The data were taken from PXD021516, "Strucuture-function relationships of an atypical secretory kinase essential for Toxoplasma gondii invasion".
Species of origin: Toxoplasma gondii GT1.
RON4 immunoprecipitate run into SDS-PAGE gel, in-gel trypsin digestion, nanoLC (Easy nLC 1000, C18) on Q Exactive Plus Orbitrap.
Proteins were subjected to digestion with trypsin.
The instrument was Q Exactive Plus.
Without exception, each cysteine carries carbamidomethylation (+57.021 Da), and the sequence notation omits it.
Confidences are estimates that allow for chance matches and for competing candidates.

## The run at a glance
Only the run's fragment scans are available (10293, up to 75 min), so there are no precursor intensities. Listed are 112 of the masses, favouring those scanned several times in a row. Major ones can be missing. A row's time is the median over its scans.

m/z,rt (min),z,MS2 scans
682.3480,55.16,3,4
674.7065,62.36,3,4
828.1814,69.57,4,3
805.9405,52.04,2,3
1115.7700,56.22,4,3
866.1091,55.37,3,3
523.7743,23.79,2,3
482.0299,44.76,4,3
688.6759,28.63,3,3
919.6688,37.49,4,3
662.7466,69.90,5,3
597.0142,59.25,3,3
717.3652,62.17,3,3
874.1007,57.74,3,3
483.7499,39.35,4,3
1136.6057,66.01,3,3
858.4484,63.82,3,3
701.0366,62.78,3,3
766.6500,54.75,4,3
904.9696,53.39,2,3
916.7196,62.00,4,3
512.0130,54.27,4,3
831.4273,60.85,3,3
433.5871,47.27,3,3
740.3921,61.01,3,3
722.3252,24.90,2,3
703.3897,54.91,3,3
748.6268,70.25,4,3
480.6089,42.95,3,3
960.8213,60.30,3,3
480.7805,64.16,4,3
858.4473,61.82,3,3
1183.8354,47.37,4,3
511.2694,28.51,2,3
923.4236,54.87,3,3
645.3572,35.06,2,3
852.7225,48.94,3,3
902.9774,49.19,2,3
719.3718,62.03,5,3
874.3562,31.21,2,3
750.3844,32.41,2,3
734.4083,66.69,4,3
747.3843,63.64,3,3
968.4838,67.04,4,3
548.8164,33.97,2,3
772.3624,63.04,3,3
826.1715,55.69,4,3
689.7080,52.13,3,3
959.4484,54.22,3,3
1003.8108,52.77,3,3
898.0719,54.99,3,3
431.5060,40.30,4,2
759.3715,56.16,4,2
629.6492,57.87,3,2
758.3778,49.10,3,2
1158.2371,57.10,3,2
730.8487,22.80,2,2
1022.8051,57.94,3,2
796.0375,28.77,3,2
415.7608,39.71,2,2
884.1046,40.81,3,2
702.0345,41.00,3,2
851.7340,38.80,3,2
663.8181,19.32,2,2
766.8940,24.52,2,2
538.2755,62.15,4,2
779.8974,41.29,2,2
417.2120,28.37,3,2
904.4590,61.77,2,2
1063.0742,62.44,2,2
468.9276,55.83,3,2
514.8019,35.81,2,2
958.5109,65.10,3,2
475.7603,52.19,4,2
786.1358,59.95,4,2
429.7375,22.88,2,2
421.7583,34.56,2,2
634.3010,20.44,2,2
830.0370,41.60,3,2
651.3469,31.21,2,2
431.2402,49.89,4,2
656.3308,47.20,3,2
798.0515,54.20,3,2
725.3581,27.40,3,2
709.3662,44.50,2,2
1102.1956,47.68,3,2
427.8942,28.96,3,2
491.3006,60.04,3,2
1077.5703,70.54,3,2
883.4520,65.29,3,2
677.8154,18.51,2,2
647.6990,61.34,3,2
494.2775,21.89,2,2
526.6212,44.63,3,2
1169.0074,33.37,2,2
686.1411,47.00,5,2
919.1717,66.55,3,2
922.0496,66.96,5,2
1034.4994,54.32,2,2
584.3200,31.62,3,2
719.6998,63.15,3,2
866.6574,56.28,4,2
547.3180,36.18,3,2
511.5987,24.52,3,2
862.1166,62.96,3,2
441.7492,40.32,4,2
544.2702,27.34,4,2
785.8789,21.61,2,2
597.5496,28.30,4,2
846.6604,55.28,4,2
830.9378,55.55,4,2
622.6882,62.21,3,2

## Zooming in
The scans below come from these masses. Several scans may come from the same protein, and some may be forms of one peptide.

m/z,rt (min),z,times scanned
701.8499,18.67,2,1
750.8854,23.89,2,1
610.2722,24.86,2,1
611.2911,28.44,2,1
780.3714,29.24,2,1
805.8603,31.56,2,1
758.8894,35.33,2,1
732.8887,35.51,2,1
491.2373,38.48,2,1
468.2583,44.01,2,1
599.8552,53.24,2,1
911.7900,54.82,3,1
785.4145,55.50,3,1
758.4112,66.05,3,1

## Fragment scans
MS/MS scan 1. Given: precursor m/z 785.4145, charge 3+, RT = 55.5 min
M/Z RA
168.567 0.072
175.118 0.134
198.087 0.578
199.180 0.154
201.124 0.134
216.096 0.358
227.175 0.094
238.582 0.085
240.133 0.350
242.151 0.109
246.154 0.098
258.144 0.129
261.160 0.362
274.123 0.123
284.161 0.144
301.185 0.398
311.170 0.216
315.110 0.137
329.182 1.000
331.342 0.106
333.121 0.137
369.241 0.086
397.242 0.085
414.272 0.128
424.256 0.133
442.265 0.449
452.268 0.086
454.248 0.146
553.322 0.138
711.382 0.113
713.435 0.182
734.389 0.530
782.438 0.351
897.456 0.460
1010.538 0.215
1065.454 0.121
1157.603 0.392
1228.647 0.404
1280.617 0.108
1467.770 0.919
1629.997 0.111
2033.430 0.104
Possible peptides:
#1 GSALIICTAPAAAFLDASAVAHAR, 99%
Fragment matches: 175.118 -> y1 | 198.087 -> b3-H2O | 199.180 -> int. LI-CO | 216.096 -> b3 | 227.175 -> int. LI | 240.133 -> int. APA | 242.151 -> int. AVA | 246.154 -> y2 | 258.144 -> int. SAV | 261.160 -> int. FL | 274.123 -> int. IC | 301.185 -> a4 | 311.170 -> b4-H2O | 315.110 -> int. CTA-H2O | 329.182 -> b4 | 333.121 -> int. CTA | 414.272 -> a5 | 424.256 -> b5-H2O | 442.265 -> b5 | 454.248 -> y4 | 553.322 -> y5 | 711.382 -> y7 | 734.389 -> y15 2+ | 782.438 -> y8 | 897.456 -> y9 | 1010.538 -> y10 | 1157.603 -> y11 | 1228.647 -> y12 | 1467.770 -> y15

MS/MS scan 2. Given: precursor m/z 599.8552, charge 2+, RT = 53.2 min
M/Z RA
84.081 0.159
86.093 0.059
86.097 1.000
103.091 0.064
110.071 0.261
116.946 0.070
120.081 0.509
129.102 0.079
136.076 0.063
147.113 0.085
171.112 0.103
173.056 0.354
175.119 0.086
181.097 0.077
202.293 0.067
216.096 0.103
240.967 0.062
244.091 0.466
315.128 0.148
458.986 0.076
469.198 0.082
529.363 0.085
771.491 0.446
Possible peptides:
#1 DGAAIEIVGLLK, 99%
Fragment matches: 84.081 -> immonium K-NH3 | 86.097 -> immonium L/I | 129.102 -> y1-H2O | 147.113 -> y1 | 171.112 -> int. GL | 173.056 -> b2 | 216.096 -> a3 | 244.091 -> b3 | 315.128 -> b4 | 529.363 -> y5 | 771.491 -> y7

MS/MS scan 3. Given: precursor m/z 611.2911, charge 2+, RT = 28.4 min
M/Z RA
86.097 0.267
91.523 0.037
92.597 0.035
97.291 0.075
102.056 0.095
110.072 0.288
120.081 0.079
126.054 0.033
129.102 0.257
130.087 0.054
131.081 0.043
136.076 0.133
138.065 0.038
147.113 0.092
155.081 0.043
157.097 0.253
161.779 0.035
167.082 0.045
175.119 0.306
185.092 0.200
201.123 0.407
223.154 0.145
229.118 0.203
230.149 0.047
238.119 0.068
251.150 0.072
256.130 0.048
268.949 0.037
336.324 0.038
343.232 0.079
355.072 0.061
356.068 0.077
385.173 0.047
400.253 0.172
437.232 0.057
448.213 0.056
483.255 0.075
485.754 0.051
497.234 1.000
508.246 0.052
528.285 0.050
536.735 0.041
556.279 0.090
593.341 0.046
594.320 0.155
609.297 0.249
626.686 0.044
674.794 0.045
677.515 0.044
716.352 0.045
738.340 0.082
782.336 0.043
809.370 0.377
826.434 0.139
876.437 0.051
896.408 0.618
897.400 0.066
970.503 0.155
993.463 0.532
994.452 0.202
Possible peptides:
#1 VEPSAETFGER, 99%
Fragment matches: 102.056 -> immonium E | 120.081 -> immonium F | 157.097 -> int. PS-CO | 167.082 -> int. PS-H2O | 175.119 -> y1 | 185.092 -> int. PS | 201.123 -> a2 | 229.118 -> b2 | 238.119 -> int. PSA-H2O | 256.130 -> int. PSA | 385.173 -> int. EPSA | 497.234 -> y9 2+ | 508.246 -> y4 | 609.297 -> y5 | 738.340 -> y6 | 809.370 -> y7 | 896.408 -> y8 | 993.463 -> y9

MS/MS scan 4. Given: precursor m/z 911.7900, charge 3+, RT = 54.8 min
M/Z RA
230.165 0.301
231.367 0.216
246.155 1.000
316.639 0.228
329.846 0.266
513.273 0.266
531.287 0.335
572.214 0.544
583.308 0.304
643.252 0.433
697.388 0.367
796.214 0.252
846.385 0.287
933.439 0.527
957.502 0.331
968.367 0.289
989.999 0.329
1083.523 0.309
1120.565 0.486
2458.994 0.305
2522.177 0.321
Possible peptides:
#1 ALAEQLAPSCSALETAYQQAVEQVR, 60%
#2 something unlisted, 40%
Fragment matches: 513.273 -> b5 | 531.287 -> y4 | 697.388 -> b7 | 957.502 -> y8 | 1120.565 -> y9

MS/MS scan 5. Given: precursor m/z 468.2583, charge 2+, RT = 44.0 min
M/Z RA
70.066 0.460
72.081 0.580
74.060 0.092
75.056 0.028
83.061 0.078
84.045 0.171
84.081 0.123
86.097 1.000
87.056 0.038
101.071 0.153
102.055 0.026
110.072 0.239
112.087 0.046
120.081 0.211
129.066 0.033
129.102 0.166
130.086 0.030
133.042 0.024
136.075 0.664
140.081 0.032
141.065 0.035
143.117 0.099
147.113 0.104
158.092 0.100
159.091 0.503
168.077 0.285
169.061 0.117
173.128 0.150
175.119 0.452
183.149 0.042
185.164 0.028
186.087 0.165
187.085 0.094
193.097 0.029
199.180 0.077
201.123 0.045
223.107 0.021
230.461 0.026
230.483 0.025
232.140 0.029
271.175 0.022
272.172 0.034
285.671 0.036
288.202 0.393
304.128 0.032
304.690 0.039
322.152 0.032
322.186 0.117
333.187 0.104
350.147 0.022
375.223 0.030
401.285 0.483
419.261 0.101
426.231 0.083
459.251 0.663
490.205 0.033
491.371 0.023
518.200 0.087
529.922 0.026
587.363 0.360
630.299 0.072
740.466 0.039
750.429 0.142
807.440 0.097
Possible peptides:
#1 QGYWLLR, 99%
Fragment matches: 84.045 -> immonium Q-NH3 | 86.097 -> immonium L/I | 101.071 -> a1 | 112.087 -> immonium R-NH3 | 136.075 -> immonium Y | 158.092 -> a2 | 159.091 -> immonium W | 168.077 -> b2-H2O | 169.061 -> b2-NH3 | 175.119 -> y1 | 186.087 -> b2 | 271.175 -> y2-NH3 | 285.671 -> y4-NH3 2+ | 288.202 -> y2 | 322.152 -> int. YW-CO | 350.147 -> int. YW | 401.285 -> y3 | 459.251 -> parent-H2O 2+ | 518.200 -> b4-NH3 | 587.363 -> y4 | 630.299 -> b5-H2O | 750.429 -> y5 | 807.440 -> y6

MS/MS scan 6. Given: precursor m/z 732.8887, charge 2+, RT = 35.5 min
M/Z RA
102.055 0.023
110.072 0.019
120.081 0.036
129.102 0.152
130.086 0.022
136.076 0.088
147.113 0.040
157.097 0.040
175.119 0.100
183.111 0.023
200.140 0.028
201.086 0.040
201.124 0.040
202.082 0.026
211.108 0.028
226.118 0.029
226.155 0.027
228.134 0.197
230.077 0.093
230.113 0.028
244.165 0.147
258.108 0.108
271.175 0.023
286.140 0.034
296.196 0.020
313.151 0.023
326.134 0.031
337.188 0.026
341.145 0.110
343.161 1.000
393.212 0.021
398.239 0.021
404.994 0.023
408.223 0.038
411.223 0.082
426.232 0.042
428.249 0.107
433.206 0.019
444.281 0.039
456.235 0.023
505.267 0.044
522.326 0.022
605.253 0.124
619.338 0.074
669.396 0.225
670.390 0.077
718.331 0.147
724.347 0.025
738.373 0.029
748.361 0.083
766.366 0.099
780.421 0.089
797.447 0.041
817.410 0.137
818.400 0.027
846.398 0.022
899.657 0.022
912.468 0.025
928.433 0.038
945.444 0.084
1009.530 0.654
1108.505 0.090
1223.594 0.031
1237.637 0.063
Possible peptides:
#1 INDLPDQPGASLPK, 99%
Fragment matches: 129.102 -> y1-H2O | 130.086 -> y1-NH3 | 147.113 -> y1 | 183.111 -> int. SL-H2O | 200.140 -> a2 | 201.124 -> int. SL | 202.082 -> int. ND-CO | 211.108 -> b2-NH3 | 226.118 -> int. QP | 226.155 -> y2-H2O | 228.134 -> b2 | 230.077 -> int. ND | 244.165 -> y2 | 313.151 -> int. PGAS | 326.134 -> b3-NH3 | 341.145 -> int. PDQ | 343.161 -> b3 | 426.232 -> int. PGASL | 444.281 -> y4 | 505.267 -> y10 2+ | 669.396 -> y7 | 780.421 -> y8-NH3 | 797.447 -> y8 | 912.468 -> y9 | 1009.530 -> y10 | 1237.637 -> y12

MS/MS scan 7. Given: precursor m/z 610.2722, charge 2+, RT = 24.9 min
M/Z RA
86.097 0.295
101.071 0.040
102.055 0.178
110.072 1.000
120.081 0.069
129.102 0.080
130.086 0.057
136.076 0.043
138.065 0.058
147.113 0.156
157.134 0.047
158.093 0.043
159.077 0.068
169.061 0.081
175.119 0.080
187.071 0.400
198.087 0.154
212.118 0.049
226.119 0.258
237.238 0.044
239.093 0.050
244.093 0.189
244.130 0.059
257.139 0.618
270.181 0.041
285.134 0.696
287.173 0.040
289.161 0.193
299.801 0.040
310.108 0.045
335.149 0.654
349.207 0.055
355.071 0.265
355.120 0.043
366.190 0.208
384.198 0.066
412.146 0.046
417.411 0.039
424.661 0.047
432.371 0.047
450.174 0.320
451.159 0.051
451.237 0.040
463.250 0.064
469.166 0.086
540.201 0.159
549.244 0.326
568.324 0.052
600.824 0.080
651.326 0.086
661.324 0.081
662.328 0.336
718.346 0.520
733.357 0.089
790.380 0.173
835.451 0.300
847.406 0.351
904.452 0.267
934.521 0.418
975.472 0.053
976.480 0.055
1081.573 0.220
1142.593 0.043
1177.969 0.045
Possible peptides:
#1 EGGEGGALVDCR, 99%
Fragment matches: 86.097 -> immonium L/I | 102.055 -> a1 | 158.093 -> y1-NH3 | 159.077 -> a2 | 169.061 -> b2-H2O | 175.119 -> y1 | 187.071 -> b2 | 244.093 -> b3 | 335.149 -> y2 | 355.120 -> b4-H2O | 412.146 -> b5-H2O | 450.174 -> y3 | 469.166 -> b6-H2O | 540.201 -> b7-H2O | 549.244 -> y4 | 662.328 -> y5 | 733.357 -> y6 | 790.380 -> y7 | 847.406 -> y8

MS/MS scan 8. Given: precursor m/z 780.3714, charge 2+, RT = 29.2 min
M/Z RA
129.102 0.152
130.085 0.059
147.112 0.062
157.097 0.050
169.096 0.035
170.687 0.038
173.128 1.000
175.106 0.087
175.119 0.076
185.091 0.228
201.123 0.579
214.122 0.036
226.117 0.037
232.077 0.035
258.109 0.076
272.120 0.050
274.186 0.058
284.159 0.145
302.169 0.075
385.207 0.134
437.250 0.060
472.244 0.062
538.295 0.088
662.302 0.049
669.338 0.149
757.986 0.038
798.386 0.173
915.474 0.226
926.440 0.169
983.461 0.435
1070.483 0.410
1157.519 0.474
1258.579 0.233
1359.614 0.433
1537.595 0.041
Possible peptides:
#1 TVTTSSGQEMTYVR, 99%
Fragment matches: 173.128 -> a2 | 175.119 -> y1 | 201.123 -> b2 | 258.109 -> int. QE | 274.186 -> y2 | 284.159 -> b3-H2O | 302.169 -> b3 | 385.207 -> b4-H2O | 437.250 -> y3 | 472.244 -> b5-H2O | 538.295 -> y4 | 669.338 -> y5 | 798.386 -> y6 | 926.440 -> y7 | 983.461 -> y8 | 1070.483 -> y9 | 1157.519 -> y10 | 1258.579 -> y11 | 1359.614 -> y12

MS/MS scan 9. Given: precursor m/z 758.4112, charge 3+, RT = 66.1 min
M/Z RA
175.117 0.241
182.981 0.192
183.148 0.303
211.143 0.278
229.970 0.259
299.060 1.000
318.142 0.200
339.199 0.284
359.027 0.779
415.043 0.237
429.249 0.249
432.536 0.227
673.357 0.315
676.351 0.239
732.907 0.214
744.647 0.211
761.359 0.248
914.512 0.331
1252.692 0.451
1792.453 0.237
Possible peptides:
#1 TCFAPIAFLPLQQLEQQLR, 90%
Fragment matches: 175.117 -> y1 | 339.199 -> int. PLQ | 429.249 -> int. FAPI | 673.357 -> y5 | 761.359 -> b7 | 1252.692 -> y10

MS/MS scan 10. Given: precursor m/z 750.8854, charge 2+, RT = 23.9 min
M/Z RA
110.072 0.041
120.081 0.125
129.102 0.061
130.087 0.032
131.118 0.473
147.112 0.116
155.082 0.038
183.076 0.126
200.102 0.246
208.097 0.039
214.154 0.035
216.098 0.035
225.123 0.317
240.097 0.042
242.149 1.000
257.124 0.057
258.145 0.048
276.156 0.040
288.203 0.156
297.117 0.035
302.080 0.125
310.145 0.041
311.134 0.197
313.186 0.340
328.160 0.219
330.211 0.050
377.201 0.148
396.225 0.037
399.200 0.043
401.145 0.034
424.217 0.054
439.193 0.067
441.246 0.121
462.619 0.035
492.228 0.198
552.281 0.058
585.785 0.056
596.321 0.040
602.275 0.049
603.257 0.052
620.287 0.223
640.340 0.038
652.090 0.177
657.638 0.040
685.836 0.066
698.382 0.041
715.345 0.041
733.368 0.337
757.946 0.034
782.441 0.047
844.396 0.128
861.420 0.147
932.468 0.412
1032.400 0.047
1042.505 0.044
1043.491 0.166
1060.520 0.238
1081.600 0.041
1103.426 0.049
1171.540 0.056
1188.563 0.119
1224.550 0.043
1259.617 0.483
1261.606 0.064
Possible peptides:
#1 LQAQQAQLQDTEK, 99%
Fragment matches: 129.102 -> y1-H2O | 130.087 -> y1-NH3 | 147.112 -> y1 | 200.102 -> int. QA | 214.154 -> a2 | 225.123 -> b2-NH3 | 242.149 -> b2 | 257.124 -> int. QQ | 258.145 -> y2-H2O | 276.156 -> y2 | 313.186 -> b3 | 328.160 -> int. QAQ | 377.201 -> y3 | 399.200 -> int. AQQA | 424.217 -> b4-NH3 | 441.246 -> b4 | 492.228 -> y4 | 552.281 -> b5-NH3 | 585.785 -> y10-H2O 2+ | 602.275 -> y5-H2O | 603.257 -> y5-NH3 | 620.287 -> y5 | 640.340 -> b6 | 685.836 -> y12-NH3 2+ | 733.368 -> y6 | 844.396 -> y7-NH3 | 861.420 -> y7 | 932.468 -> y8 | 1042.505 -> y9-H2O | 1043.491 -> y9-NH3 | 1060.520 -> y9 | 1171.540 -> y10-NH3 | 1188.563 -> y10 | 1259.617 -> y11

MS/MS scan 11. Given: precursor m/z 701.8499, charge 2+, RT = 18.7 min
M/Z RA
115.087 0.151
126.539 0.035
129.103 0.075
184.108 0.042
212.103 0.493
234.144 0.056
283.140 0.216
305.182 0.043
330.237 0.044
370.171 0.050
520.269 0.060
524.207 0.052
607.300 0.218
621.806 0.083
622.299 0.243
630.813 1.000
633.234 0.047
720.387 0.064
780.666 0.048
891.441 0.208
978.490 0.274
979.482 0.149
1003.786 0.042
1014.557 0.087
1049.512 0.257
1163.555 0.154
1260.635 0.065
Possible peptides:
#1 AAPNASGNLSSQASK, 99%
Fragment matches: 115.087 -> a2 | 129.103 -> y1-H2O | 184.108 -> int. PN-CO | 212.103 -> int. PN | 234.144 -> y2 | 283.140 -> int. APN | 305.182 -> y3 | 370.171 -> int. PNAS | 520.269 -> y5 | 607.300 -> y6 | 621.806 -> y13-H2O 2+ | 622.299 -> y13-NH3 2+ | 630.813 -> y13 2+ | 720.387 -> y7 | 891.441 -> y9 | 978.490 -> y10 | 1049.512 -> y11 | 1163.555 -> y12 | 1260.635 -> y13

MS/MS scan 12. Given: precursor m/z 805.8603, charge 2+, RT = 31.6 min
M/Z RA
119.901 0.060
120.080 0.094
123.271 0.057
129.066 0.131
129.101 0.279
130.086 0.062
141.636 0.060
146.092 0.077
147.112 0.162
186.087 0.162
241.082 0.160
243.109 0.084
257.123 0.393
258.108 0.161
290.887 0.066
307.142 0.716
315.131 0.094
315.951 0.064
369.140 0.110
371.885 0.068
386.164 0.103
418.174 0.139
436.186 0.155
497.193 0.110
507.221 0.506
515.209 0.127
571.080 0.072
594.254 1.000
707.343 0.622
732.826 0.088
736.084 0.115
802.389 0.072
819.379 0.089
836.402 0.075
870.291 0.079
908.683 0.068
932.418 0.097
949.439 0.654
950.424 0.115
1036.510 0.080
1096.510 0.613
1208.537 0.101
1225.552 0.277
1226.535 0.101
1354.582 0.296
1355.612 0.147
Possible peptides:
#1 AGQEEFNQLSAECK, 99%
Fragment matches: 120.080 -> immonium F | 129.066 -> b2 | 129.101 -> y1-H2O | 130.086 -> y1-NH3 | 147.112 -> y1 | 186.087 -> int. GQ | 243.109 -> int. NQ | 257.123 -> b3 | 258.108 -> int. QE | 307.142 -> y2 | 315.131 -> int. GQE | 369.140 -> b4-NH3 | 386.164 -> b4 | 418.174 -> y3-H2O | 436.186 -> y3 | 497.193 -> b5-H2O | 507.221 -> y4 | 515.209 -> b5 | 594.254 -> y5 | 707.343 -> y6 | 732.826 -> y12-H2O 2+ | 932.418 -> y8-NH3 | 949.439 -> y8 | 1096.510 -> y9 | 1208.537 -> y10-NH3 | 1225.552 -> y10 | 1354.582 -> y11

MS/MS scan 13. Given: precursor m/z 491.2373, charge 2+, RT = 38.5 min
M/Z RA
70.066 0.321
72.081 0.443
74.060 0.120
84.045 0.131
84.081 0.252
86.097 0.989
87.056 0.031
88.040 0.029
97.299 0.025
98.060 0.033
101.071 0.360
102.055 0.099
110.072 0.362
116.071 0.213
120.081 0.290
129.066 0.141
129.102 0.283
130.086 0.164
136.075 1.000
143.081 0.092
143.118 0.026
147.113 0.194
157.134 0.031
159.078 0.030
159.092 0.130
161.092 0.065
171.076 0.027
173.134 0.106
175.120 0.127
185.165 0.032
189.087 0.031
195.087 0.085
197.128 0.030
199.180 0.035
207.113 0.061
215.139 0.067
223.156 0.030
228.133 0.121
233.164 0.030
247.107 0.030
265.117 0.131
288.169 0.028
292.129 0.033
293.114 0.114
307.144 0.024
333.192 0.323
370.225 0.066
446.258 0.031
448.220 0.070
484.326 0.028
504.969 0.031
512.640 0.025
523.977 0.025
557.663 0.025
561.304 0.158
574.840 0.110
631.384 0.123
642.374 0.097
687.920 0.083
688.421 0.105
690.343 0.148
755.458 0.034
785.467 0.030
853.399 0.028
Possible peptides:
#1 GAYELDWK, 99%
Fragment matches: 84.045 -> immonium E-H2O | 84.081 -> immonium K-NH3 | 86.097 -> immonium L/I | 88.040 -> immonium D | 101.071 -> a2 | 102.055 -> immonium E | 129.066 -> b2 | 129.102 -> y1-H2O | 130.086 -> y1-NH3 | 136.075 -> immonium Y | 147.113 -> y1 | 159.092 -> immonium W | 265.117 -> int. YE-CO | 292.129 -> b3 | 293.114 -> int. YE | 333.192 -> y2 | 448.220 -> y3 | 561.304 -> y4 | 690.343 -> y5 | 853.399 -> y6

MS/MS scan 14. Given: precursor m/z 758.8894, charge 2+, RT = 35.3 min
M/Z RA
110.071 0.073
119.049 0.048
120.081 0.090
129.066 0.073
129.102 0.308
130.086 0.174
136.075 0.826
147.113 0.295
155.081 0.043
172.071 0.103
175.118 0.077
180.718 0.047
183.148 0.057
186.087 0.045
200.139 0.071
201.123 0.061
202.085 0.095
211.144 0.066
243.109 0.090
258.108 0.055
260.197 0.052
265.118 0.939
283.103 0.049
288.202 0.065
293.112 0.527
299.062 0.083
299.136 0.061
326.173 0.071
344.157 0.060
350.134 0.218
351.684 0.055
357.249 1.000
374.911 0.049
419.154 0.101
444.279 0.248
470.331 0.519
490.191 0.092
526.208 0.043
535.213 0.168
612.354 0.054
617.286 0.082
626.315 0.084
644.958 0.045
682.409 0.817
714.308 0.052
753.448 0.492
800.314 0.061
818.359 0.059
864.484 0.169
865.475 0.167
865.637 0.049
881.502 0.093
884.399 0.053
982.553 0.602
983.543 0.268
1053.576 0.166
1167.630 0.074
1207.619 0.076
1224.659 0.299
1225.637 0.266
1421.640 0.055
Possible peptides:
#1 YEGNATQAPDLPIK, 99%
Fragment matches: 129.102 -> y1-H2O | 130.086 -> y1-NH3 | 136.075 -> immonium Y | 147.113 -> y1 | 172.071 -> int. GN | 183.148 -> int. LP-CO | 186.087 -> int. NA | 211.144 -> int. LP | 243.109 -> int. GNA | 260.197 -> y2 | 265.118 -> a2 | 293.112 -> b2 | 344.157 -> int. GNAT | 350.134 -> b3 | 357.249 -> y3 | 470.331 -> y4 | 535.213 -> b5 | 682.409 -> y6 | 753.448 -> y7 | 864.484 -> y8-NH3 | 881.502 -> y8 | 982.553 -> y9 | 1053.576 -> y10 | 1167.630 -> y11 | 1207.619 -> y12-NH3 | 1224.659 -> y12

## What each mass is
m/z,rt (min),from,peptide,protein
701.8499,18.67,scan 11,AAPNASGNLSSQASK,Glycogen debranching enzyme (S7UWU6)
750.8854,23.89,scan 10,LQAQQAQLQDTEK,Exportin-5 C-terminal domain-containing protein (S7UPH0)
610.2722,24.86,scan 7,EGGEGGALVDCR,Exportin-5 C-terminal domain-containing protein (S7UPH0)
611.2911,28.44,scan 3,VEPSAETFGER,Glycogen debranching enzyme (S7UWU6)
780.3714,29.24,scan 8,TVTTSSGQEMTYVR,Glycogen debranching enzyme (S7UWU6)
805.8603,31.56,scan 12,AGQEEFNQLSAECK,Glycogen debranching enzyme (S7UWU6)
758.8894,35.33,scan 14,YEGNATQAPDLPIK,Glycogen debranching enzyme (S7UWU6)
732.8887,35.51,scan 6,INDLPDQPGASLPK,Exportin-5 C-terminal domain-containing protein (S7UPH0)
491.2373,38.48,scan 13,GAYELDWK,Glycogen debranching enzyme (S7UWU6)
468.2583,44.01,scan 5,QGYWLLR,Glycogen debranching enzyme (S7UWU6)
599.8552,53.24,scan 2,DGAAIEIVGLLK,Glycogen debranching enzyme (S7UWU6)
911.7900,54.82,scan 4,ALAEQLAPSCSALETAYQQAVEQVR (uncertain),"Exportin-5 C-terminal domain-containing protein (S7UPH0), if the peptide is right"
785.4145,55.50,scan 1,GSALIICTAPAAAFLDASAVAHAR,Glycogen debranching enzyme (S7UWU6)
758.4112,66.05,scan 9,TCFAPIAFLPLQQLEQQLR,Exportin-5 C-terminal domain-containing protein (S7UPH0)

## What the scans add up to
- Scans 1, 2, 3, 5, 8, 11, 12, 13 and 14: 9 peptides of Glycogen debranching enzyme (TGGT1_226910, S7UWU6). These scans cover residues 318-325, 680-694, 993-1006, 1115-1138, 1234-1240, 1353-1363, 1499-1512, 1594-1605 and 1623-1636 of its 1882 residues.
- Scans 6, 7, 9 and 10: 4 peptides of Exportin-5 C-terminal domain-containing protein (TGGT1_288460, S7UPH0). These scans cover residues 343-354, 975-987, 1324-1342 and 1785-1798 of its 1816 residues. Scan 4 may belong here too.